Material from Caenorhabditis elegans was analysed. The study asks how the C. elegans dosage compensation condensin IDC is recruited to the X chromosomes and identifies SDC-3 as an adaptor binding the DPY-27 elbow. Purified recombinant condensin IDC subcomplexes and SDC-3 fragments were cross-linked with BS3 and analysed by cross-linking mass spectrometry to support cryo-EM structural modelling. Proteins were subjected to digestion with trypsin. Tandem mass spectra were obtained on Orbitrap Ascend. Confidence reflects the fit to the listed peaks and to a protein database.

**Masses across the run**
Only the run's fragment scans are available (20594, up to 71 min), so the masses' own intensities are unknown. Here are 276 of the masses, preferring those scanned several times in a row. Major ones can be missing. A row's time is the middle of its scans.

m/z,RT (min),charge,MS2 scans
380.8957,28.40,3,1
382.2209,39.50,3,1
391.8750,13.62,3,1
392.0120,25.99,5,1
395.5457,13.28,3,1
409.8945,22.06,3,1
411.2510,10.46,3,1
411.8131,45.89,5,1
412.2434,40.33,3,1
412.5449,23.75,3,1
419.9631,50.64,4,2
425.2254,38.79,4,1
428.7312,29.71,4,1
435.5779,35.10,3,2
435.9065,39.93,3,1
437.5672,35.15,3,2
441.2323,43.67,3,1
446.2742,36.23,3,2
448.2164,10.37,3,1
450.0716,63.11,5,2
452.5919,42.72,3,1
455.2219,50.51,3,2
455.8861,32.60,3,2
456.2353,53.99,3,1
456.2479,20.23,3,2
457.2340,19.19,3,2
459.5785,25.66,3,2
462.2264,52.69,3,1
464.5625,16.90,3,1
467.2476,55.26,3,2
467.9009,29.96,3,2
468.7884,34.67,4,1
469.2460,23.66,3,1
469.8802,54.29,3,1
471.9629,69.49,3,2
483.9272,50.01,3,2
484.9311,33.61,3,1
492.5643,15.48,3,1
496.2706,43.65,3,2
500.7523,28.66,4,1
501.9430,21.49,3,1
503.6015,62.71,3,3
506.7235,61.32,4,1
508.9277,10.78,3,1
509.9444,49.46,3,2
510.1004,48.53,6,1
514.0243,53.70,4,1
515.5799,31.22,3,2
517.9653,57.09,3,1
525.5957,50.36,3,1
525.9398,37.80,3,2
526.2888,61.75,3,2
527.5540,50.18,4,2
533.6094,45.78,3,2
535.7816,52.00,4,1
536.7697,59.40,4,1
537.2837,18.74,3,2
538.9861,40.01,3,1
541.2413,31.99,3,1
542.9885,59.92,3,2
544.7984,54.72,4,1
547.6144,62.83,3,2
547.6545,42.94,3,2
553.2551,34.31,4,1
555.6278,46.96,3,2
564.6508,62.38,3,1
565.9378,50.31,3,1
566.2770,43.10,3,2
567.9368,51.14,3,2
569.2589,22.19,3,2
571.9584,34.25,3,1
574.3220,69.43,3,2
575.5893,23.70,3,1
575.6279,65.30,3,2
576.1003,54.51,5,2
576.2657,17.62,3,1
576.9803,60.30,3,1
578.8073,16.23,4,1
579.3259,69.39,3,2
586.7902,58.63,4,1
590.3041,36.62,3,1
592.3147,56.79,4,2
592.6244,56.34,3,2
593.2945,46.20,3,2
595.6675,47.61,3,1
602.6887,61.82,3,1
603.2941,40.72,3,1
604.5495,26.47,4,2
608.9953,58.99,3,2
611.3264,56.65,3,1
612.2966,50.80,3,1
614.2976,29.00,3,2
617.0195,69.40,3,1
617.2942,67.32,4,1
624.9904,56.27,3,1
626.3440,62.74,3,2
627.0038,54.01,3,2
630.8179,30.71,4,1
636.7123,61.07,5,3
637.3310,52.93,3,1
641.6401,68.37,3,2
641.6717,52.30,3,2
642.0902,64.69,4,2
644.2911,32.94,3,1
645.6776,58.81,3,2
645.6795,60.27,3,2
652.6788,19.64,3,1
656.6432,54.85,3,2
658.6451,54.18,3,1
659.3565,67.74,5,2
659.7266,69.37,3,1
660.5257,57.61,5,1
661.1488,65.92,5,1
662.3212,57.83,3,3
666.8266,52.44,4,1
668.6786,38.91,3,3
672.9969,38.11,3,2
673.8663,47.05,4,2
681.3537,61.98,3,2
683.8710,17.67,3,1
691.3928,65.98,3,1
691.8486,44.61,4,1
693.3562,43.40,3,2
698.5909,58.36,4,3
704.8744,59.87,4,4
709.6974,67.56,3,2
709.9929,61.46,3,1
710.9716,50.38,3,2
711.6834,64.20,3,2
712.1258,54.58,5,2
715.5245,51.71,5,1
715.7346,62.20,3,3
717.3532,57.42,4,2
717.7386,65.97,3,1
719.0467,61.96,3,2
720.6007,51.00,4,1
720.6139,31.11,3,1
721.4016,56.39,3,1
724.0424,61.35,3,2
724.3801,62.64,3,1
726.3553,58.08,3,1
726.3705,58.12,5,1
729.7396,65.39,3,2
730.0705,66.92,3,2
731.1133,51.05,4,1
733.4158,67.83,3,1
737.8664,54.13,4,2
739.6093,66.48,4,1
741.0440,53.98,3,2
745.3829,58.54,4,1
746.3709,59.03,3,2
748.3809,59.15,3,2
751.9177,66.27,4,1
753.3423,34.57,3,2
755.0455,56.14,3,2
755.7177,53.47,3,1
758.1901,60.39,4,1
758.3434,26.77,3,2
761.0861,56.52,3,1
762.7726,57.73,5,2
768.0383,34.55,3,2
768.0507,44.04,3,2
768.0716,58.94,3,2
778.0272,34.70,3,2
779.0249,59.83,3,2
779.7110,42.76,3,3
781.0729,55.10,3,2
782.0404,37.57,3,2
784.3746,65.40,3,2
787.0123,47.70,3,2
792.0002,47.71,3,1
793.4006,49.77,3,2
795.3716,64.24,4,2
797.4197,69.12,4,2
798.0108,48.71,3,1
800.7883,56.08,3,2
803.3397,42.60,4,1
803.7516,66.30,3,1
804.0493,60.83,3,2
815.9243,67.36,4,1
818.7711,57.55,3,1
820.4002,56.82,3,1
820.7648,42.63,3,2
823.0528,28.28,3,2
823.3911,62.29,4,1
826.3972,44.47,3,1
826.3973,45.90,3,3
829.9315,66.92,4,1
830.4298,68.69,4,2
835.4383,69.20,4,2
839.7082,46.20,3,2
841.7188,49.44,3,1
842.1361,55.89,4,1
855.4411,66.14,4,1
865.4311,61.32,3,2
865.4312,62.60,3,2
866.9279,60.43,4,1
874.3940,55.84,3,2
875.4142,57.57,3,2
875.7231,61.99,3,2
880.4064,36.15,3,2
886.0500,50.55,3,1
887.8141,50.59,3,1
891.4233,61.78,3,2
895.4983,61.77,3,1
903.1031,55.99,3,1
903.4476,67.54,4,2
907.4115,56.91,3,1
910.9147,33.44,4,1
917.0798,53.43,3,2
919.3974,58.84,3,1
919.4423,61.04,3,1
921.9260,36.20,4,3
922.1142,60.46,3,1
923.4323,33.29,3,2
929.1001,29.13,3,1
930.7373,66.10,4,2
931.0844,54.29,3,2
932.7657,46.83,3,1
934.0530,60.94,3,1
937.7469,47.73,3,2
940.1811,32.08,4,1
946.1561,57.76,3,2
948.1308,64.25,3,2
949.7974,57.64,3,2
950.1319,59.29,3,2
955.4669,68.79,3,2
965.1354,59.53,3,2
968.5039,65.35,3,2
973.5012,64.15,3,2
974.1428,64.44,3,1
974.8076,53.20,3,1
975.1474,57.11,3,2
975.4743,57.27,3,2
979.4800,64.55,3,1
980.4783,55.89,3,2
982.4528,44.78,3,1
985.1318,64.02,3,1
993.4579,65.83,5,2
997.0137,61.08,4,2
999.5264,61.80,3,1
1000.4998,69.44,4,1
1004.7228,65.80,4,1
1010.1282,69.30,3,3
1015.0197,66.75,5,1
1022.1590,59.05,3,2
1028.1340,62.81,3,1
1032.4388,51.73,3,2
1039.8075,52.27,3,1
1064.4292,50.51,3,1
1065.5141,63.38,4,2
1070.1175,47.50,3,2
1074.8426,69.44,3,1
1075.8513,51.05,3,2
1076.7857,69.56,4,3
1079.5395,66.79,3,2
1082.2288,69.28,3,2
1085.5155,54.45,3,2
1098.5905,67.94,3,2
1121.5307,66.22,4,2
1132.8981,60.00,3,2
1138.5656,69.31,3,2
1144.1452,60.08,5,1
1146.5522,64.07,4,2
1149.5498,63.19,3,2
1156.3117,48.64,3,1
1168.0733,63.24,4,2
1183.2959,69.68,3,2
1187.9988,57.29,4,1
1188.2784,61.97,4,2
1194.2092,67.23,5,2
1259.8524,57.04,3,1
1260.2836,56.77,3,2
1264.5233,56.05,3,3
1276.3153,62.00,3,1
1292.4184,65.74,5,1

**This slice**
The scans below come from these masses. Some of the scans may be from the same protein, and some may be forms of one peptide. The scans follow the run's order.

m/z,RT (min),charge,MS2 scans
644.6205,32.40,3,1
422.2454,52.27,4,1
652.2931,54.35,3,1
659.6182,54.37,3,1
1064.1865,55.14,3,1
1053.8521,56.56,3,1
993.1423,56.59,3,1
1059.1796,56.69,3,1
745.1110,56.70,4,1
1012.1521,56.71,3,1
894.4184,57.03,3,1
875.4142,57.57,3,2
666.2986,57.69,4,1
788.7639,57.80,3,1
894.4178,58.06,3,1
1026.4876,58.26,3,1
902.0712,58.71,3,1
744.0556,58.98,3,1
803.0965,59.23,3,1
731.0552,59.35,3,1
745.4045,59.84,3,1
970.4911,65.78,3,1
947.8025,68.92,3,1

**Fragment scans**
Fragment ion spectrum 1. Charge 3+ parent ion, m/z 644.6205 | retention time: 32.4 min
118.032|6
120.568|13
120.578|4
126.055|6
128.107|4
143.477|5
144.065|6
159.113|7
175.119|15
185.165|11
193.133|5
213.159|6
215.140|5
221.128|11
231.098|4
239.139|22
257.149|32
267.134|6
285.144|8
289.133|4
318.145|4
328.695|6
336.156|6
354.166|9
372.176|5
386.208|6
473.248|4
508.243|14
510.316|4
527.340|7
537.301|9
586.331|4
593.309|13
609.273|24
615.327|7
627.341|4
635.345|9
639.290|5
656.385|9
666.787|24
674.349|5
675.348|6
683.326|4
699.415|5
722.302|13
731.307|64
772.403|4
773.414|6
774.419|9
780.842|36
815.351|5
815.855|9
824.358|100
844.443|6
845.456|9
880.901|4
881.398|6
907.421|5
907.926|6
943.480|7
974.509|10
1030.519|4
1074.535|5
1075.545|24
Marked peaks: 824.36 -> y14²⁺, 731.31 -> y12²⁺, 780.84 -> y13²⁺, 257.15 -> a2, 609.27 -> y10²⁺, 666.79 -> y11²⁺, 175.12 -> y1, 508.24 -> y8²⁺, 722.30 -> y12-H2O²⁺, 656.39 -> y5, 354.17 -> b3-H2O, 815.86 -> y14-H2O²⁺ 13C, 285.14 -> b2, 527.34 -> y4, 386.21 -> y6²⁺, 144.07 -> a1, 328.70 -> y5²⁺, 267.13 -> b2-H2O, 881.40 -> y15²⁺ 13C, 815.35 -> y14-H2O²⁺, 372.18 -> b3, 510.32 -> y4-NH3, 880.90 -> y15²⁺
Candidate: [Acetyl]-ELSVEDSDEDDEPVRR
Confidence in the match: 85%
Source protein: Chromosome condensation protein dpy-27 (dpy-27, P48996)

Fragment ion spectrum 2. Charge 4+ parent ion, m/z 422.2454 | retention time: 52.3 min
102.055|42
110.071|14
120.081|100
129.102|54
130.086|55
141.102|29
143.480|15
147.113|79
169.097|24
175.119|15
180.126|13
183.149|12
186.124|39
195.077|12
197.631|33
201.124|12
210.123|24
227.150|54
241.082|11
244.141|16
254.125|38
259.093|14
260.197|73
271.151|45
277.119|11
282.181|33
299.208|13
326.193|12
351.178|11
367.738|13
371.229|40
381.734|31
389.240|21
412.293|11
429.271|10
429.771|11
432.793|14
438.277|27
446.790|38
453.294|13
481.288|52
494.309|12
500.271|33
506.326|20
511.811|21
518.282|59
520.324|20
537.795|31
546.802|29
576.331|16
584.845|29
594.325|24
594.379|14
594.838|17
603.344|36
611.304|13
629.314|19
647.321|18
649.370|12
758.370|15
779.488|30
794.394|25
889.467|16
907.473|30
Marked peaks: 120.08 -> immonium F, 147.11 -> y1, 260.20 -> y2, 518.28 -> y4, 130.09 -> y1-NH3, 129.10 -> y1-H2O, 481.29 -> b4, 271.15 -> b2, 102.06 -> immonium E, 371.23 -> y3-H2O, 254.13 -> b2-NH3, 446.79 -> b7²⁺, 603.34 -> y9²⁺, 500.27 -> y4-H2O, 381.73 -> b6-NH3²⁺, 537.80 -> y8-H2O²⁺, 907.47 -> y7, 779.49 -> b6, 584.85 -> b9²⁺, 546.80 -> y8²⁺, 438.28 -> b7-NH3²⁺, 794.39 -> y6, 389.24 -> y3, 511.81 -> b8-NH3²⁺, 520.32 -> b8²⁺, 629.31 -> y5-H2O, 647.32 -> y5, 889.47 -> y7-H2O, 576.33 -> b9-NH3²⁺, 259.09 -> internal EE, 299.21 -> internal LK[Carbamidomethyl], 453.29 -> a4, 649.37 -> b10²⁺, 412.29 -> internal ILK[Carbamidomethyl], 241.08 -> internal EE-H2O, 277.12 -> internal FE, 351.18 -> b3-NH3
Candidate: NRPILK[Carbamidomethyl]IFEEEIK
Confidence in the match: 90%
Source protein: Chromosome condensation protein dpy-27 (dpy-27, P48996)

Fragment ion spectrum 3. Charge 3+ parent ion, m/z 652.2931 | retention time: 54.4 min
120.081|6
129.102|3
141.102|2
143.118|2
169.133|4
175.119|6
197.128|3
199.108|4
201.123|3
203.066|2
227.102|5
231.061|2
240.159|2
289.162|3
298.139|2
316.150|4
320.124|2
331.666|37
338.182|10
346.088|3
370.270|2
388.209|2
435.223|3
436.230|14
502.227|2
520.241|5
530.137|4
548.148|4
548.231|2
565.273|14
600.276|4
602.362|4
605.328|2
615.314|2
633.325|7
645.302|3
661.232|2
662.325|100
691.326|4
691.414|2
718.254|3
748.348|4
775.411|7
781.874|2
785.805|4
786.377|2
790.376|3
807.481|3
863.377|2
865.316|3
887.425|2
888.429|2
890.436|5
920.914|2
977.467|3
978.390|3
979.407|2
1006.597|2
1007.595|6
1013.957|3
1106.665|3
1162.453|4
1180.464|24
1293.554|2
Marked peaks: 662.33 -> y5, 331.67 -> y5²⁺, 1180.46 -> b11, 565.27 -> y4, 436.23 -> y3, 633.33 -> b6, 775.41 -> y6, 120.08 -> immonium F, 175.12 -> y1, 890.44 -> y7, 227.10 -> internal PE, 520.24 -> b5, 1162.45 -> b11-H2O, 316.15 -> b3, 199.11 -> internal PE-CO, 748.35 -> b7, 645.30 -> y5-NH3, 201.12 -> b2, 977.47 -> y8, 289.16 -> y2, 346.09 -> internal DDD, 388.21 -> y6²⁺, 863.38 -> b8, 615.31 -> b6-H2O, 1293.55 -> b12, 231.06 -> internal DD, 298.14 -> b3-H2O, 605.33 -> a6, 320.12 -> internal DFG, 502.23 -> b5-H2O, 203.07 -> internal SD
Candidate: LSDFGLDDDSDLPEFNR
Confidence in the match: 99%
Source protein: Chromosome condensation protein dpy-27 (dpy-27, P48996)

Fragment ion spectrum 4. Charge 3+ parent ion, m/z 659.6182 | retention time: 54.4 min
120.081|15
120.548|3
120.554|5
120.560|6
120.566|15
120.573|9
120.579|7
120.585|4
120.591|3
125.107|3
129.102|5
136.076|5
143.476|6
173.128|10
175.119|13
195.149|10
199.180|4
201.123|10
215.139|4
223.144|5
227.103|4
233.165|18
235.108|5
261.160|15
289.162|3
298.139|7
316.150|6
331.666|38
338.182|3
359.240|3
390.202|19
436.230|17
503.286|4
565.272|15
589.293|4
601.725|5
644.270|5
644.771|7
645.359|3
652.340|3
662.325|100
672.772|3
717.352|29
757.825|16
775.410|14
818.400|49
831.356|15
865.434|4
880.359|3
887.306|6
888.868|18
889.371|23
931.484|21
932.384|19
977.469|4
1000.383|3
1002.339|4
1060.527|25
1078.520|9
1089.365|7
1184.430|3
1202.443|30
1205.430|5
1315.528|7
Compared with scan 3, this peptide measures about 21.98 Da heavier. Shared peaks include scan 3's y1, y2, y3, y4, y5, y5²⁺, y6 and y8. Shifted by that mass: that scan's b11 to 1202.44, b12 to 1315.53.
Marked peaks: 662.33 -> y5, 331.67 -> y5²⁺, 1202.44 -> b11, 889.37 -> y15²⁺ 13C, 932.38 -> y16²⁺, 888.87 -> y15²⁺, 436.23 -> y3, 757.83 -> y13²⁺, 565.27 -> y4, 120.08 -> immonium F, 831.36 -> y14²⁺, 775.41 -> y6, 175.12 -> y1, 201.12 -> b2, 173.13 -> a2, 298.14 -> b3-H2O, 1315.53 -> b12, 316.15 -> b3, 977.47 -> y8, 227.10 -> internal PE, 672.77 -> y11²⁺, 289.16 -> y2, 1184.43 -> b11-H2O, 1000.38 -> b9, 880.36 -> y15-NH3²⁺
Candidate: LSDFGLDDDSDLPEFNR and a sodium ion in place of a proton (+21.982 Da), position not fixed by the fragments
Confidence in the match: 90%
Source protein: Chromosome condensation protein dpy-27 (dpy-27, P48996)

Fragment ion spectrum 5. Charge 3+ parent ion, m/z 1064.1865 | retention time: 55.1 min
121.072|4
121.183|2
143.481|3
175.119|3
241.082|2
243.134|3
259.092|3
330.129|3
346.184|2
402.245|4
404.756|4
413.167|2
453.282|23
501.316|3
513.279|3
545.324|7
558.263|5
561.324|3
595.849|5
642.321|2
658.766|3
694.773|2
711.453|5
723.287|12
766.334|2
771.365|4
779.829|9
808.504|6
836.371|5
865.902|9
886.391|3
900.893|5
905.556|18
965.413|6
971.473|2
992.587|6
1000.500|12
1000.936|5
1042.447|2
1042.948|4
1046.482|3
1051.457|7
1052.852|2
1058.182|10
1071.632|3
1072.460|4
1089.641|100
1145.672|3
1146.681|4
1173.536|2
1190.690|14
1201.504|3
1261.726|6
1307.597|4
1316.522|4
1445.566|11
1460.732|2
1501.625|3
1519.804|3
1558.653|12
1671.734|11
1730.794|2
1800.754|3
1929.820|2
Marked peaks: 1089.64 -> y10, 453.28 -> y8²⁺, 905.56 -> y8, 1190.69 -> y11, 1558.65 -> b12, 723.29 -> b11²⁺, 1671.73 -> b13, 1445.57 -> b11, 1058.18 -> p-H2O³⁺, 779.83 -> b12²⁺, 1051.46 -> b17²⁺, 545.32 -> y10²⁺, 992.59 -> y9, 965.41 -> b15²⁺, 1261.73 -> y12, 808.50 -> y7, 836.37 -> b13²⁺, 900.89 -> b14²⁺, 1000.94 -> b16²⁺, 711.45 -> y6, 595.85 -> y11²⁺, 404.76 -> y7²⁺, 1316.52 -> b10, 402.25 -> y3, 1072.46 -> b8, 771.37 -> b6, 1042.95 -> b17-NH3²⁺, 175.12 -> y1, 259.09 -> internal EE, 1201.50 -> b9, 330.13 -> internal EEA, 1519.80 -> y14, 513.28 -> b4, 243.13 -> internal EL, 658.77 -> b10²⁺, 886.39 -> b7, 501.32 -> y4, 1071.63 -> y10-H2O, 1042.45 -> b17-H2O²⁺, 642.32 -> b5, 241.08 -> internal EE-H2O, 1929.82 -> b15
Candidate: RQVEEEDE[Carbamidomethyl]EDELIEEATPSPPPIVVQR
Confidence in the match: 65%
Other contenders: RQVEEEDEE[Carbamidomethyl]DELIEEATPSPPPIVVQR (confidence 5%)
The peaks do not settle the modification site.
Source protein: Chromosome condensation protein dpy-27 (dpy-27, P48996), if the peptide is right

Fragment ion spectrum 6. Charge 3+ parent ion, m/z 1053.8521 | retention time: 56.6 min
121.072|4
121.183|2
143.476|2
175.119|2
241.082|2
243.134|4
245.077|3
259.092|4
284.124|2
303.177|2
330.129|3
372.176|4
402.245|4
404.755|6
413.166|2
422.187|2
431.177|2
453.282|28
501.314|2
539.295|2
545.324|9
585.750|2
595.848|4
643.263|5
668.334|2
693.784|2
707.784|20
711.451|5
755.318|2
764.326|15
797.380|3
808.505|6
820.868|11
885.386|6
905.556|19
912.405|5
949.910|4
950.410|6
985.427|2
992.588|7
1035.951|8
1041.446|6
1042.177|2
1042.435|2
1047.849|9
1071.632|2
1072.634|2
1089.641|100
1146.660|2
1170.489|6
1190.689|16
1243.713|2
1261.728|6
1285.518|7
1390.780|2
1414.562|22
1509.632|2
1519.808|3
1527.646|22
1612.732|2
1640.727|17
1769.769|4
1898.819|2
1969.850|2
Marked peaks: nothing assigned
Candidate: not identified

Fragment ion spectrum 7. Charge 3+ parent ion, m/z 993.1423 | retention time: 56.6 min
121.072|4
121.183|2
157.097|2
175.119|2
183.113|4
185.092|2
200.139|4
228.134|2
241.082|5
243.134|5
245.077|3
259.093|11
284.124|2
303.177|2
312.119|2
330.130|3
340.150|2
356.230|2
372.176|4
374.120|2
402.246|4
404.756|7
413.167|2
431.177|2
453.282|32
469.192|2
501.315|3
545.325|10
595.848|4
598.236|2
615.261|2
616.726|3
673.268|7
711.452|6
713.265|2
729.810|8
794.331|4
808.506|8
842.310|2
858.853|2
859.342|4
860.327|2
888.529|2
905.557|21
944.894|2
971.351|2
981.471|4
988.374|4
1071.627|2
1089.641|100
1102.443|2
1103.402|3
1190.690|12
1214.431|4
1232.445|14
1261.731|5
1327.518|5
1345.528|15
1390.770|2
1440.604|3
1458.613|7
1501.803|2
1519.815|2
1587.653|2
Marked peaks: 1089.64 -> y10, 453.28 -> y8²⁺, 905.56 -> y8, 1345.53 -> b11, 1232.45 -> b10, 1190.69 -> y11, 259.09 -> internal EE, 545.33 -> y10²⁺, 808.51 -> y7, 404.76 -> y7²⁺, 1458.61 -> b12, 711.45 -> y6, 1327.52 -> b11-H2O, 241.08 -> internal EE-H2O, 243.13 -> internal EL, 1261.73 -> y12, 402.25 -> y3, 200.14 -> a2, 595.85 -> y11²⁺, 1214.43 -> b10-H2O, 372.18 -> internal IEE, 988.37 -> b8, 1103.40 -> b9, 1440.60 -> b12-H2O, 245.08 -> internal ED, 330.13 -> internal EEA, 501.32 -> y4, 431.18 -> internal EEAT, 598.24 -> b5-NH3, 157.10 -> internal PS-CO, 175.12 -> y1, 615.26 -> b5, 469.19 -> b4-NH3, 228.13 -> b2, 842.31 -> b7-NH3, 185.09 -> internal PS, 356.23 -> y6²⁺, 971.35 -> b8-NH3, 303.18 -> y2, 340.15 -> b3-NH3, 1390.77 -> y13, 374.12 -> internal EED, 312.12 -> internal EEA-H2O, 1587.65 -> b13, 1071.63 -> y10-H2O, 888.53 -> y8-NH3, 713.27 -> b6-NH3, 1519.82 -> y14, 1501.80 -> y14-H2O
Candidate: QVEEEDEEDELIEEATPSPPPIVVQR
Confidence in the match: 99%
Source protein: Chromosome condensation protein dpy-27 (dpy-27, P48996)

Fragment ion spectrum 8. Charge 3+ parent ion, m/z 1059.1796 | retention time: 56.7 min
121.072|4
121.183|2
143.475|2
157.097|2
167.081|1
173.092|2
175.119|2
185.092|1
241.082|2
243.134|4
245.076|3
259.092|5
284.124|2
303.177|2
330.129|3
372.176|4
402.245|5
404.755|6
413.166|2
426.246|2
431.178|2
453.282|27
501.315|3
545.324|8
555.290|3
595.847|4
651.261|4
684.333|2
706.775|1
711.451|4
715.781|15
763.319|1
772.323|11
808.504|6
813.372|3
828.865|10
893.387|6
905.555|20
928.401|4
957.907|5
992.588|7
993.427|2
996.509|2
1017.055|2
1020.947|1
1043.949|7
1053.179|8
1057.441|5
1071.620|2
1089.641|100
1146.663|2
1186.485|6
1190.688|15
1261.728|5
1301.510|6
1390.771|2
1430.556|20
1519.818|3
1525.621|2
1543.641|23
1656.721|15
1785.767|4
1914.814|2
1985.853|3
Marked peaks: nothing assigned
Candidate: unknown

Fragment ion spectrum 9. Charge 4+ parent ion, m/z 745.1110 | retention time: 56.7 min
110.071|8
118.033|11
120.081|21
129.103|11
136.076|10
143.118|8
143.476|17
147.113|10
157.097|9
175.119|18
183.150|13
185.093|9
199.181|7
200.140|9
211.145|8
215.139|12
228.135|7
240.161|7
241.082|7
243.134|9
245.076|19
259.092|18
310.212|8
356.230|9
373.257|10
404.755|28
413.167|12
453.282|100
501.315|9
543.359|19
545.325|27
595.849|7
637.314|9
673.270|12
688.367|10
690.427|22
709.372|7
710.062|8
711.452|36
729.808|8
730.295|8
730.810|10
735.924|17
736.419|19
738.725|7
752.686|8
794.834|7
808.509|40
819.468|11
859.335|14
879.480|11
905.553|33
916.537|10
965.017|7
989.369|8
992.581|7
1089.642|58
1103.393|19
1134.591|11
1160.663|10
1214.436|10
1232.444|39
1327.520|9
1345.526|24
The same neutral mass as scan 7, in a different charge state and at about the same time. The peaks in common include that scan's y6²⁺, y7, y7²⁺, y8, y8²⁺, y10, y10²⁺ and y11²⁺.
Marked peaks: 453.28 -> y8²⁺, 1089.64 -> y10, 808.51 -> y7, 1232.44 -> b10, 711.45 -> y6, 905.55 -> y8, 404.76 -> y7²⁺, 545.33 -> y10²⁺, 1345.53 -> b11, 1103.39 -> b9, 245.08 -> internal ED, 259.09 -> internal EE, 175.12 -> y1, 859.34 -> b7, 183.15 -> internal PI-CO, 215.14 -> internal EL-CO, 1214.44 -> b10-H2O, 1327.52 -> b11-H2O, 185.09 -> internal PS, 501.32 -> y4, 157.10 -> internal PS-CO, 356.23 -> y6²⁺, 200.14 -> a2, 243.13 -> internal EL, 211.15 -> internal PI, 730.30 -> b6, 310.21 -> internal PIV, 228.14 -> b2, 992.58 -> y9, 241.08 -> internal EE-H2O, 595.85 -> y11²⁺
Candidate: QVEEEDEEDELIEEATPSPPPIVVQR
Confidence in the match: 99%
Source protein: Chromosome condensation protein dpy-27 (dpy-27, P48996)

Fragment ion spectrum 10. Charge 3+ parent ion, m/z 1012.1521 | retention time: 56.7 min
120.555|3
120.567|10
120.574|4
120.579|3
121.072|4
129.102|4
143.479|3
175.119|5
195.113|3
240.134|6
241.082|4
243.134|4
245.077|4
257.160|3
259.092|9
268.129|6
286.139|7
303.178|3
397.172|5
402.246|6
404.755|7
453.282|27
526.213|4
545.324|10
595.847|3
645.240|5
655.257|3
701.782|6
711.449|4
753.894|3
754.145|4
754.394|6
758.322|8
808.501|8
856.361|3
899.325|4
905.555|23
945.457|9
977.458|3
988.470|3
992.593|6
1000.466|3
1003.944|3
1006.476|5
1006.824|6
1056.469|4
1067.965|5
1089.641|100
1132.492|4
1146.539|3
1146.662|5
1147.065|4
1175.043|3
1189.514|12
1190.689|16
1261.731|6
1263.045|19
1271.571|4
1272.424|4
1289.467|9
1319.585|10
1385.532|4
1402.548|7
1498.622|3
Marked peaks: 1089.64 -> y10, 453.28 -> y8²⁺, 905.56 -> y8, 1190.69 -> y11, 545.32 -> y10²⁺, 1289.47 -> b10, 259.09 -> internal EE, 808.50 -> y7, 286.14 -> internal VE[Carbamidomethyl], 1402.55 -> b11, 404.76 -> y7²⁺, 1261.73 -> y12, 992.59 -> y9, 402.25 -> y3, 268.13 -> internal VE[Carbamidomethyl]-H2O, 397.17 -> b3-NH3, 175.12 -> y1, 1006.48 -> p-NH3³⁺, 245.08 -> internal ED, 526.21 -> b4-NH3, 711.45 -> y6, 899.33 -> b7-NH3, 241.08 -> internal EE-H2O, 243.13 -> internal EL, 1385.53 -> b11-NH3, 195.11 -> internal PP, 595.85 -> y11²⁺, 303.18 -> y2, 655.26 -> b5-NH3
Candidate: QVE[Carbamidomethyl]EEDEEDELIEEATPSPPPIVVQR
Confidence in the match: 25%
Other contenders: [Carbamidomethyl]-QVEEEDEEDELIEEATPSPPPIVVQR (confidence 5%)
The peaks do not settle the modification site.
Source protein: Chromosome condensation protein dpy-27 (dpy-27, P48996), if the peptide is right

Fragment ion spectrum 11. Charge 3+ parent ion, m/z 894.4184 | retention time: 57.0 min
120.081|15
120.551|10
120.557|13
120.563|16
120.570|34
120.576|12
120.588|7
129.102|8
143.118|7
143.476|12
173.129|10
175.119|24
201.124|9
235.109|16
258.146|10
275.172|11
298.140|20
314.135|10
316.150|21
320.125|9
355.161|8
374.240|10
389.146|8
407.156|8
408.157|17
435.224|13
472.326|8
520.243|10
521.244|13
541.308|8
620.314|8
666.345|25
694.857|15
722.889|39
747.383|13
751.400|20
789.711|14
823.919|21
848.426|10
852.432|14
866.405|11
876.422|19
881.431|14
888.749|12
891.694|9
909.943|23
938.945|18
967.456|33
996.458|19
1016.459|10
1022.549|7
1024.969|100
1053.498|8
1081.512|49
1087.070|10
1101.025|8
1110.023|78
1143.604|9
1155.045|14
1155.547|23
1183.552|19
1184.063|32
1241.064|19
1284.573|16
Marked peaks: 1024.97 -> y17²⁺, 1110.02 -> y19²⁺, 1081.51 -> y18²⁺, 722.89 -> y12²⁺, 967.46 -> y16²⁺, 1184.06 -> y20²⁺ 13C, 666.35 -> y11²⁺, 175.12 -> y1, 823.92 -> y14²⁺, 316.15 -> b3, 298.14 -> b3-H2O, 1183.55 -> y20²⁺, 1241.06 -> y21²⁺, 120.08 -> immonium F, 881.43 -> y15²⁺, 888.75 -> p-NH3³⁺, 173.13 -> a2, 1016.46 -> y17-NH3²⁺, 520.24 -> b5, 201.12 -> b2, 320.13 -> internal DFG, 541.31 -> y5, 407.16 -> internal SDFG, 1101.03 -> y19-H2O²⁺
Candidate: LSDFGLDD[Carbamidomethyl]DSDLPEFNRFPPATR
Confidence in the match: 15%
Other contenders: LSDFGLDDD[Carbamidomethyl]SDLPEFNRFPPATR (confidence 15%); LSDFGLD[Carbamidomethyl]DDSDLPEFNRFPPATR (confidence 15%); LSDFGLDDDSDLPE[Carbamidomethyl]FNRFPPATR (confidence 10%)
The peaks do not settle the modification site.
Source protein: Chromosome condensation protein dpy-27 (dpy-27, P48996), if the peptide is right

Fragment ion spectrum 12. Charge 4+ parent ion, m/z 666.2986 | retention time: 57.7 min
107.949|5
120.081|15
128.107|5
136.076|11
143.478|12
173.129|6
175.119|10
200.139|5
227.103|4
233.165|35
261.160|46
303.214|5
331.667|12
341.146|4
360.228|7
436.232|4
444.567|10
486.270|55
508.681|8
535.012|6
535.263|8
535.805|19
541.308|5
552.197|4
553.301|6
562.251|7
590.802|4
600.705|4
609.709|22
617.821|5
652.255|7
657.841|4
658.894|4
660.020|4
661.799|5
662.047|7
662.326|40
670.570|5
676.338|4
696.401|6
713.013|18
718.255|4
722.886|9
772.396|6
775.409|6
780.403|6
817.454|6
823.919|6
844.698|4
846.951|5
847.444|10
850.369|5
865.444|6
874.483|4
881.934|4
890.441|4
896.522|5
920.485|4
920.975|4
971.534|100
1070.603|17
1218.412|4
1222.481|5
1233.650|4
Marked peaks: 120.08 -> immonium F, 175.12 -> y1, 444.57 -> y11³⁺, 722.89 -> y12²⁺, 662.05 -> p-NH3⁴⁺, 823.92 -> y14²⁺, 780.40 -> y13²⁺, 553.30 -> y9²⁺, 173.13 -> a2, 661.80 -> p-H2O⁴⁺, 617.82 -> y10²⁺, 850.37 -> y22³⁺, 541.31 -> y5, 1218.41 -> b11
Candidate: LSDFGLDDDSDLPEFNRFPPATR and a calcium ion in place of two protons (+37.947 Da), position not fixed by the fragments
Confidence in the match: 40%
Source protein: Chromosome condensation protein dpy-27 (dpy-27, P48996), if the peptide is right

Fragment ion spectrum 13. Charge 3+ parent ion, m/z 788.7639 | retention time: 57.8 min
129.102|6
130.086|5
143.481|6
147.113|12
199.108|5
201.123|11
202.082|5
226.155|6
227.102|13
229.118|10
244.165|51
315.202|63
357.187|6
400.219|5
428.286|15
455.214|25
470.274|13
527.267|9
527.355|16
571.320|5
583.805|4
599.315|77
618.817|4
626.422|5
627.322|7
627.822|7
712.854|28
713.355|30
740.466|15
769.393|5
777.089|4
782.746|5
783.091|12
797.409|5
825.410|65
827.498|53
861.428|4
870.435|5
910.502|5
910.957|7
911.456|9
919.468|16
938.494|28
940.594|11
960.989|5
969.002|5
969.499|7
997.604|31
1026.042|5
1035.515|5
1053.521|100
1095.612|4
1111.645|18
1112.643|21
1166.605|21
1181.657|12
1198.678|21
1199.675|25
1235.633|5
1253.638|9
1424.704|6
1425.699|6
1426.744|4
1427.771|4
Marked peaks: 1053.52 -> b9, 599.32 -> b5, 825.41 -> b7, 315.20 -> y3, 827.50 -> y8, 244.17 -> y2, 997.60 -> y10, 713.36 -> b13²⁺ 13C, 938.49 -> b8, 712.85 -> b13²⁺, 1199.68 -> y12 13C, 455.21 -> internal PEID, 1166.61 -> b10, 1198.68 -> y12, 1112.64 -> y11 13C, 1111.65 -> y11, 919.47 -> b17²⁺, 527.36 -> y5, 428.29 -> y4, 740.47 -> y7, 470.27 -> b4, 227.10 -> internal EP, 783.09 -> p-NH3³⁺, 147.11 -> y1, 1181.66 -> y12-NH3, 201.12 -> internal LS, 229.12 -> internal ID, 1253.64 -> b11, 911.46 -> b17-NH3²⁺ 13C, 527.27 -> b9²⁺, 910.96 -> b17-NH3²⁺, 627.82 -> b11²⁺ 13C, 627.32 -> b11²⁺, 969.50 -> b18²⁺ 13C, 1425.70 -> b13 13C, 129.10 -> y1-H2O, 1424.70 -> b13, 357.19 -> b3, 226.16 -> y2-H2O, 571.32 -> a5, 1235.63 -> b11-H2O, 910.50 -> a8, 769.39 -> b14²⁺, 400.22 -> internal SNVV, 1035.52 -> b9-H2O, 626.42 -> y6, 130.09 -> y1-NH3, 969.00 -> b18²⁺, 202.08 -> internal SN, 199.11 -> internal EP-CO, 861.43 -> b16-NH3²⁺, 583.81 -> b10²⁺
Candidate: RAEIEPEIDLSNGLSNVVIAPK
Confidence in the match: 99%
Source protein: Chromosome condensation protein dpy-27 (dpy-27, P48996)

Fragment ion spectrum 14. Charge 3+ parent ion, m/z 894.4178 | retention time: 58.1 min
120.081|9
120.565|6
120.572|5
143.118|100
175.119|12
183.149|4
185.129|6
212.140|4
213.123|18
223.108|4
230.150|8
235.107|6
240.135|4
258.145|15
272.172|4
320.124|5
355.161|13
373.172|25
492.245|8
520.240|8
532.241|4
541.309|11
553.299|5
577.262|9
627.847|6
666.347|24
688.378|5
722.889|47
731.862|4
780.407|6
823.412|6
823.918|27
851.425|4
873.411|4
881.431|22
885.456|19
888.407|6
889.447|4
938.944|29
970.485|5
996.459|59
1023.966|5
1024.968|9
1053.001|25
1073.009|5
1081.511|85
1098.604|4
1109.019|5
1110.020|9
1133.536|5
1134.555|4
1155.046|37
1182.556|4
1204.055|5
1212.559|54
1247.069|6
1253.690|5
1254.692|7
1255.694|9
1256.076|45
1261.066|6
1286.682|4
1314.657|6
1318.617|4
Marked peaks: 143.12 -> a1, 1081.51 -> y19²⁺, 996.46 -> y17²⁺, 1212.56 -> y21²⁺, 722.89 -> y12²⁺, 1256.08 -> y22²⁺, 1155.05 -> y20²⁺, 938.94 -> y16²⁺, 823.92 -> y14²⁺, 1053.00 -> y18²⁺, 373.17 -> b3, 666.35 -> y11²⁺, 881.43 -> y15²⁺, 258.15 -> b2, 355.16 -> b3-H2O, 175.12 -> y1, 541.31 -> y5, 120.08 -> immonium F, 577.26 -> b5, 492.25 -> a4, 520.24 -> b4, 230.15 -> a2, 1314.66 -> y11-NH3, 1247.07 -> y22-H2O²⁺, 780.41 -> y13²⁺, 1204.06 -> y21-NH3²⁺, 553.30 -> y9²⁺, 320.12 -> internal DFG, 688.38 -> y6, 240.14 -> b2-H2O
Candidate: [Carbamidomethyl]-LSDFGLDDDSDLPEFNRFPPATR
Confidence in the match: 80%
Source protein: Chromosome condensation protein dpy-27 (dpy-27, P48996), if the peptide is right

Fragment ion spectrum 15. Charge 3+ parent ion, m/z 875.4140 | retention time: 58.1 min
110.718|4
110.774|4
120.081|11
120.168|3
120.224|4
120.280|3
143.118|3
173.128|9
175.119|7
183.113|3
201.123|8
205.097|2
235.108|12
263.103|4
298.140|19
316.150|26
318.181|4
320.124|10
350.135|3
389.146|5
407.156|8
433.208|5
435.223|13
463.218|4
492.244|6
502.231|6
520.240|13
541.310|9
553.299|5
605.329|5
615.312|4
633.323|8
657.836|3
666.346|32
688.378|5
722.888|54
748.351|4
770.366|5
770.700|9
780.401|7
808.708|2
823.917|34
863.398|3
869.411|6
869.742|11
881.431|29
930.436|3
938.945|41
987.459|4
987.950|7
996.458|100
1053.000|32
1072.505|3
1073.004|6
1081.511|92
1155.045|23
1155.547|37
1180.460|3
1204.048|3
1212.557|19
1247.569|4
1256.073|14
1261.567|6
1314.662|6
Relative to scan 3, this peptide measures about 669.36 Da heavier. Recurring here: scan 3's b2, b3, b5, b6, b7, b11 and y1. Moved by the same mass, divided by the ion's charge: scan 3's y5²⁺ to 666.35 (y11²⁺ here), y6²⁺ to 722.89 (y12²⁺ here).
Marked peaks: 996.46 -> y17²⁺, 1081.51 -> y19²⁺, 722.89 -> y12²⁺, 938.95 -> y16²⁺, 1155.55 -> y20²⁺ 13C, 823.92 -> y14²⁺, 1053.00 -> y18²⁺, 666.35 -> y11²⁺, 881.43 -> y15²⁺, 316.15 -> b3, 1155.05 -> y20²⁺, 1212.56 -> y21²⁺, 298.14 -> b3-H2O, 1256.07 -> y22²⁺, 435.22 -> a4, 520.24 -> b5, 235.11 -> internal DF-CO, 869.74 -> p-NH3³⁺, 120.08 -> immonium F, 320.12 -> internal DFG, 541.31 -> y5, 173.13 -> a2, 770.70 -> y20³⁺ 13C, 633.32 -> b6, 201.12 -> b2, 407.16 -> internal SDFG, 780.40 -> y13²⁺, 175.12 -> y1, 987.95 -> y17-NH3²⁺, 869.41 -> p-H2O³⁺, 1314.66 -> y11-NH3, 1073.00 -> y19-NH3²⁺, 502.23 -> b5-H2O, 492.24 -> a5, 553.30 -> y9²⁺, 433.21 -> internal DFGL, 770.37 -> y20³⁺, 605.33 -> a6, 688.38 -> y6, 1247.57 -> y22-NH3²⁺, 463.22 -> b4, 263.10 -> internal DF, 318.18 -> internal FGL, 615.31 -> b6-H2O, 987.46 -> y17-H2O²⁺, 748.35 -> b7, 350.14 -> internal SDF, 1072.51 -> y19-H2O²⁺, 1180.46 -> b11, 183.11 -> b2-H2O, 1204.05 -> y21-NH3²⁺, 657.84 -> y11-NH3²⁺, 930.44 -> y16-NH3²⁺, 205.10 -> internal FG, 808.71 -> y21³⁺
Candidate: LSDFGLDDDSDLPEFNRFPPATR
Confidence in the match: 99%
Source protein: Chromosome condensation protein dpy-27 (dpy-27, P48996)

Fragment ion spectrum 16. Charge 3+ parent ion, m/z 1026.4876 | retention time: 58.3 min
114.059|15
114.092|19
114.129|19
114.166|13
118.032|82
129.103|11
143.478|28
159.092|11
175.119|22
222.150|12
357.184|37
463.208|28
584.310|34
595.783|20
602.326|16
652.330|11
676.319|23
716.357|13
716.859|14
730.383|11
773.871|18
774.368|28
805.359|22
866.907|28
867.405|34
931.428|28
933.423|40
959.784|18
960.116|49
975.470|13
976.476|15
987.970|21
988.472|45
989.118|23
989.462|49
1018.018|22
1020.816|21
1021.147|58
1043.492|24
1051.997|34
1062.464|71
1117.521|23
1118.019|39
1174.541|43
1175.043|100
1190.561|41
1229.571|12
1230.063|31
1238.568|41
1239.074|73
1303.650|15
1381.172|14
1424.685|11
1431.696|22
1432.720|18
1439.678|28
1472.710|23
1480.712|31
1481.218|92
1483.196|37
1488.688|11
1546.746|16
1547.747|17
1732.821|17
Marked peaks: nothing assigned
Candidate: not identified

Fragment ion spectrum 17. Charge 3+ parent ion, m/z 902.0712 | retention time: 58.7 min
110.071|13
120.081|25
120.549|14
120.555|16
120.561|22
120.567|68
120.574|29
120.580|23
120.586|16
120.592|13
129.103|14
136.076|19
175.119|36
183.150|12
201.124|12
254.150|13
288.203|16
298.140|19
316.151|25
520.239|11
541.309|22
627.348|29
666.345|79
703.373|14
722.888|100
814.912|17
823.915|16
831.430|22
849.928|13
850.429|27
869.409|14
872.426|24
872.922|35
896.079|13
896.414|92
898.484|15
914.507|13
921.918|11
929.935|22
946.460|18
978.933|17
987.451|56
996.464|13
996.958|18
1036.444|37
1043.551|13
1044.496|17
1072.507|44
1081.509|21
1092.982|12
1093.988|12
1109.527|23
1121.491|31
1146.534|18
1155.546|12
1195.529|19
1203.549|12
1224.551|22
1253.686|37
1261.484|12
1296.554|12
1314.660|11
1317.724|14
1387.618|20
Against scan 15, the neutral mass is about 79.97 Da heavier. Shared peaks include that scan's b2, b3, b5, y1, y5, y11²⁺ and y12²⁺. Moved by the same mass, divided by the ion's charge: scan 15's y16²⁺ to 978.93, y17²⁺ to 1036.44, y18²⁺ to 1092.98, y19²⁺ to 1121.49.
Marked peaks: 722.89 -> y12²⁺, 666.35 -> y11²⁺, 987.45 -> y17-H3PO4²⁺, 1072.51 -> y19-H3PO4²⁺, 1036.44 -> y17²⁺, 175.12 -> y1, 872.92 -> y15-H3PO4²⁺ 13C, 1121.49 -> y19²⁺, 316.15 -> b3, 120.08 -> immonium F, 872.43 -> y15-H3PO4²⁺, 541.31 -> y5, 929.94 -> y16-H3PO4²⁺, 298.14 -> b3-H2O, 814.91 -> y14-H3PO4²⁺, 978.93 -> y16²⁺, 869.41 -> p-H3PO4³⁺, 1092.98 -> y18²⁺, 201.12 -> b2, 1203.55 -> y21-H3PO4²⁺, 520.24 -> b5, 1314.66 -> y11-NH3
Candidate: LSDFGLDDDS[Phospho]DLPEFNRFPPATR
Confidence in the match: 95%
Source protein: Chromosome condensation protein dpy-27 (dpy-27, P48996)

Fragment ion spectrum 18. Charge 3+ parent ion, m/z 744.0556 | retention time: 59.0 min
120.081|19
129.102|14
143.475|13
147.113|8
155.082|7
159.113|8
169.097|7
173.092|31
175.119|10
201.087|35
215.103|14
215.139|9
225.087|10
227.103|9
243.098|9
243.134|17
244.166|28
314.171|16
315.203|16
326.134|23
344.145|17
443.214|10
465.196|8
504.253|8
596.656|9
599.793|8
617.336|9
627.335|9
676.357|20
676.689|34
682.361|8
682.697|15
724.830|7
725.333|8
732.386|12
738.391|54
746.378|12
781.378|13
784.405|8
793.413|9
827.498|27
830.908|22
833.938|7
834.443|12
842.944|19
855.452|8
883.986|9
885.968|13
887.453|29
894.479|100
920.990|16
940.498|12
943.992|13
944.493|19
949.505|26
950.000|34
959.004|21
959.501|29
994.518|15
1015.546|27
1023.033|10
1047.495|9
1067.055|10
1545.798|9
Marked peaks: 894.48 -> y17²⁺, 201.09 -> b2, 950.00 -> y18-H2O²⁺, 173.09 -> a2, 959.50 -> y18²⁺ 13C, 244.17 -> y2, 827.50 -> y8, 1015.55 -> y19²⁺, 959.00 -> y18²⁺, 314.17 -> b3, 315.20 -> y3, 129.10 -> y1-H2O, 885.97 -> y17-NH3²⁺, 443.21 -> b4, 147.11 -> y1
Candidate: AEIEPEIDLSNGLSNVVIAPK, carrying a sodium ion in place of a proton (+21.982 Da) at an undetermined site
Confidence in the match: 40%
Source protein: Chromosome condensation protein dpy-27 (dpy-27, P48996), if the peptide is right

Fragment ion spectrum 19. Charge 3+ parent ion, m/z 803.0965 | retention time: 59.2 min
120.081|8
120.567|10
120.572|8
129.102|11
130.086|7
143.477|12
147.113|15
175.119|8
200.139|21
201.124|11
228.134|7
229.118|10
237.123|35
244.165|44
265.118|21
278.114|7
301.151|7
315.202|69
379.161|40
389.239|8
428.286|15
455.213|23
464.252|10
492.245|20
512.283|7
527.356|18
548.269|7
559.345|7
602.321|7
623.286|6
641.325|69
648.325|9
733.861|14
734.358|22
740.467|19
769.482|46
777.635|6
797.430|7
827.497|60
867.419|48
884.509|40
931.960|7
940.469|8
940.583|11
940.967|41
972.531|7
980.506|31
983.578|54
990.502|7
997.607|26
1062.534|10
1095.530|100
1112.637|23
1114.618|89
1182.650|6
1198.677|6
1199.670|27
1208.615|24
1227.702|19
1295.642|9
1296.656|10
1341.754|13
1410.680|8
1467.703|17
Marked peaks: 315.20 -> y3, 827.50 -> y8, 244.17 -> y2, 940.97 -> b17²⁺, 997.61 -> y10, 455.21 -> internal PEID, 734.36 -> b13²⁺, 740.47 -> y7, 527.36 -> y5, 1467.70 -> b13, 428.29 -> y4, 147.11 -> y1, 129.10 -> y1-H2O, 940.58 -> y9, 1410.68 -> b12, 301.15 -> internal SNV, 797.43 -> p-NH3³⁺, 130.09 -> y1-NH3, 990.50 -> b18²⁺, 931.96 -> b17-H2O²⁺, 1198.68 -> y12
Candidate: [Carbamyl]-RAEIEPEIDLSNGLSNVVIAPK
Confidence in the match: 25%
Source protein: Chromosome condensation protein dpy-27 (dpy-27, P48996), if the peptide is right

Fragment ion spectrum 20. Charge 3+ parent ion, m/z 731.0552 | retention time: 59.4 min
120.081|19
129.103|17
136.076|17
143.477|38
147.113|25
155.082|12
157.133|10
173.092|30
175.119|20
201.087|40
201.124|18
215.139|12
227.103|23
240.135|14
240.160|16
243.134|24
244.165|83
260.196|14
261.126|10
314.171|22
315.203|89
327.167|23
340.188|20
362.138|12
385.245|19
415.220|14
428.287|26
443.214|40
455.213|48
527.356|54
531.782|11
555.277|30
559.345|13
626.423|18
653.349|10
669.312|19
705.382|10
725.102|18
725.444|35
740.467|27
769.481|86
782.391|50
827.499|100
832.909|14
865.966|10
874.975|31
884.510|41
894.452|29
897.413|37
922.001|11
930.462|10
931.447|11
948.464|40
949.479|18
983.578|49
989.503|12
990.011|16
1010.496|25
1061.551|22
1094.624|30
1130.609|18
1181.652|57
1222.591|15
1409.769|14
Compared with scan 13, the neutral mass is about 173.13 Da lighter. Shared peaks include scan 13's y1, y2, y3, y4, y5, y6, y7 and y8.
Marked peaks: 827.50 -> y8, 315.20 -> y3, 244.17 -> y2, 1181.65 -> y12, 527.36 -> y5, 782.39 -> b7, 455.21 -> internal PEID, 201.09 -> b2, 443.21 -> b4, 897.41 -> b8, 874.98 -> y17²⁺, 1094.62 -> y11, 173.09 -> a2, 740.47 -> y7, 428.29 -> y4, 147.11 -> y1, 1010.50 -> b9, 243.13 -> internal EI, 227.10 -> internal EP, 314.17 -> b3, 340.19 -> internal IEP, 669.31 -> b6, 626.42 -> y6, 201.12 -> internal LS, 129.10 -> y1-H2O, 415.22 -> a4, 1409.77 -> y14, 215.14 -> internal EI-CO, 865.97 -> y17-H2O²⁺, 705.38 -> y14²⁺
Candidate: AEIEPEIDLSN[Ammonia-loss]GLSNVVIAPK
Confidence in the match: 70%
Source protein: Chromosome condensation protein dpy-27 (dpy-27, P48996), if the peptide is right

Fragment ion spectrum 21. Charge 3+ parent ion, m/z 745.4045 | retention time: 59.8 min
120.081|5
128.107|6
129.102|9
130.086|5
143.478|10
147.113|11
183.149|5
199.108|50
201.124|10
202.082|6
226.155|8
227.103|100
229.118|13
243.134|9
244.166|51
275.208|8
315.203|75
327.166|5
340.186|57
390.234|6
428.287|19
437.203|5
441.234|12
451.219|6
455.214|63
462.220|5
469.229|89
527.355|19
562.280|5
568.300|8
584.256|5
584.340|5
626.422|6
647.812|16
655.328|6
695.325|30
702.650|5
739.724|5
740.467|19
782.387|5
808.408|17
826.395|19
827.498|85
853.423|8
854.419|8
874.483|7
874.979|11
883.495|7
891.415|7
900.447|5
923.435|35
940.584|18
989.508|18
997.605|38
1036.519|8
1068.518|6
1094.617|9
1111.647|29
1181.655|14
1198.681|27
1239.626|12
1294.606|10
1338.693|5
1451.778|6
Relative to scan 13, this peptide measures about 130.08 Da lighter. Recurring here: that scan's y4, y5, y6, y7, y8, y10, y11 and y12. Moved by the same mass: that scan's b3 to 227.10 (b2 here), b4 to 340.19 (b3 here), b5 to 469.23 (b4 here), b7 to 695.33 (b6 here), b8 to 808.41 (b7 here).
Marked peaks: 227.10 -> b2, 469.23 -> b4, 827.50 -> y8, 315.20 -> y3, 455.21 -> internal PEID, 340.19 -> b3, 244.17 -> y2, 199.11 -> a2, 997.61 -> y10, 923.44 -> b8, 695.33 -> b6, 1111.65 -> y11, 1198.68 -> y12, 527.36 -> y5, 740.47 -> y7, 428.29 -> y4, 940.58 -> y9, 808.41 -> b7, 1181.66 -> y12-NH3, 229.12 -> internal ID, 441.23 -> a4, 874.98 -> y17-NH3²⁺, 147.11 -> y1, 201.12 -> internal LS, 1294.61 -> b12, 1094.62 -> y11-NH3, 129.10 -> y1-H2O, 243.13 -> internal EI, 568.30 -> internal PEIDL, 1036.52 -> b9, 226.16 -> y2-H2O, 874.48 -> y17-H2O²⁺, 883.50 -> y17²⁺, 202.08 -> internal SN, 655.33 -> internal PEIDLS, 626.42 -> y6, 451.22 -> b4-H2O, 130.09 -> y1-NH3, 739.72 -> p-NH3³⁺
Candidate: [Delta:H(2)C(2)]-AEIEPEIDLSNGLSNVVIAPK
Confidence in the match: 70%
Source protein: Chromosome condensation protein dpy-27 (dpy-27, P48996), if the peptide is right

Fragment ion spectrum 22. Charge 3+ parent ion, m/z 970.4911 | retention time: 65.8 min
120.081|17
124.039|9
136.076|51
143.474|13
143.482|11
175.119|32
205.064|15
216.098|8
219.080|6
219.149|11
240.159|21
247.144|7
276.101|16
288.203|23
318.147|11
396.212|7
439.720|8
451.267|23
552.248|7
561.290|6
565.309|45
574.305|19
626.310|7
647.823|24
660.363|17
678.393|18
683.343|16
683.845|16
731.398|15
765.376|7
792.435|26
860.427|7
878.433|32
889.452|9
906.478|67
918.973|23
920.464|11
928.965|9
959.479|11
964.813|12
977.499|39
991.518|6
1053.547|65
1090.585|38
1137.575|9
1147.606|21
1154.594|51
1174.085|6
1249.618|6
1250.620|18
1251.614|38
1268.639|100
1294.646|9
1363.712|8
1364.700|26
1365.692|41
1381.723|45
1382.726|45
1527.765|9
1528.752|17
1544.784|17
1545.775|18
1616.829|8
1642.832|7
Marked peaks: nothing assigned
Candidate: none found

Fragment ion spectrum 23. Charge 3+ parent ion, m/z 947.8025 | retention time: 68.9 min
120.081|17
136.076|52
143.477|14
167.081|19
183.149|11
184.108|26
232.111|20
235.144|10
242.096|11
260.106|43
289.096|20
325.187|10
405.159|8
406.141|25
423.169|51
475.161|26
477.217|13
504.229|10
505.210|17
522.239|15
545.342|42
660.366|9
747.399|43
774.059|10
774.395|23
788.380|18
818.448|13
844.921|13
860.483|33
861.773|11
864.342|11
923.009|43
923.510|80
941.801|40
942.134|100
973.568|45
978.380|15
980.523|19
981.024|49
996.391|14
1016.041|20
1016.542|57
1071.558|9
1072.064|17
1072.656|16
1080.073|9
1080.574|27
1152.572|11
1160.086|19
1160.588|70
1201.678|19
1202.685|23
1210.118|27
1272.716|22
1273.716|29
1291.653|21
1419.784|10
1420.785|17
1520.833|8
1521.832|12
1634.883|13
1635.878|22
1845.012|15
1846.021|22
Marked peaks: nothing assigned
Candidate: unidentified
A peptide near this m/z would explain some peaks: QMYVC[Carbamidomethyl]QADPINTFAEVLISDLREK, 3+, precursor 947.47. Ions: 260.11 -> b2, 423.17 -> b3, 522.24 -> b4, 545.34 -> y4, 660.37 -> y5, 747.40 -> y6, 860.48 -> y7, 973.57 -> y8, 996.39 -> b8, 1201.68 -> y10, 1272.72 -> y11, 1419.78 -> y12, 1520.83 -> y13, 1634.88 -> y14, 1845.01 -> y16

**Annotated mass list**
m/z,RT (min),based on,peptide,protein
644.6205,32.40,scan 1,[Acetyl]-ELSVEDSDEDDEPVRR,dpy-27
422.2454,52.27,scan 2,NRPILK[Carbamidomethyl]IFEEEIK,dpy-27
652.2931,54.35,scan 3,LSDFGLDDDSDLPEFNR,dpy-27
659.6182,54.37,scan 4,LSDFGLDDDSDLPEFNR with a sodium ion in place of a proton (+21.982 Da) (unlocalised),dpy-27
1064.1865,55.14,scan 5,RQVEEEDE[Carbamidomethyl]EDELIEEATPSPPPIVVQR (uncertain),"dpy-27, if the peptide is right"
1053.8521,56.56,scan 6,unlabelled,-
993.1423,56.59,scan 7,QVEEEDEEDELIEEATPSPPPIVVQR,dpy-27
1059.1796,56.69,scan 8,unlabelled,-
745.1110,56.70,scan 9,QVEEEDEEDELIEEATPSPPPIVVQR,dpy-27
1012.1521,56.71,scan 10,QVE[Carbamidomethyl]EEDEEDELIEEATPSPPPIVVQR (only a guess),"dpy-27, if the peptide is right"
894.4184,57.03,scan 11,LSDFGLDD[Carbamidomethyl]DSDLPEFNRFPPATR (only a guess),"dpy-27, if the peptide is right"
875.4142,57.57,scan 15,LSDFGLDDDSDLPEFNRFPPATR,dpy-27
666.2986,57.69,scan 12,LSDFGLDDDSDLPEFNRFPPATR with a calcium ion in place of two protons (+37.947 Da); the site is not settled (only a guess),"dpy-27, if the peptide is right"
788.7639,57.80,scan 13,RAEIEPEIDLSNGLSNVVIAPK,dpy-27
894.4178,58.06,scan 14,[Carbamidomethyl]-LSDFGLDDDSDLPEFNRFPPATR (uncertain),"dpy-27, if the peptide is right"
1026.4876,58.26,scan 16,unlabelled,-
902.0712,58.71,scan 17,LSDFGLDDDS[Phospho]DLPEFNRFPPATR,dpy-27
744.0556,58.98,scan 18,AEIEPEIDLSNGLSNVVIAPK with a sodium ion in place of a proton (+21.982 Da); the site is not settled (only a guess),"dpy-27, if the peptide is right"
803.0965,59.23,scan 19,[Carbamyl]-RAEIEPEIDLSNGLSNVVIAPK (only a guess),"dpy-27, if the peptide is right"
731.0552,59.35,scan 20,AEIEPEIDLSN[Ammonia-loss]GLSNVVIAPK (uncertain),"dpy-27, if the peptide is right"
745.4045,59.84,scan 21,[Delta:H(2)C(2)]-AEIEPEIDLSNGLSNVVIAPK (uncertain),"dpy-27, if the peptide is right"
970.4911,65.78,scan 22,unlabelled,-
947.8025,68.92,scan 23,unlabelled,-

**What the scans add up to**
- Scans 1, 2, 3, 4, 7, 9, 13, 15 and 17: 6 peptides of Chromosome condensation protein dpy-27 (dpy-27, P48996). These scans cover residues 1342-1354, 1361-1382, 1393-1415, 1417-1432 and 1437-1462 of its 1469 residues. Scans 5, 10, 11, 12, 14, 18, 19, 20 and 21 may belong here too.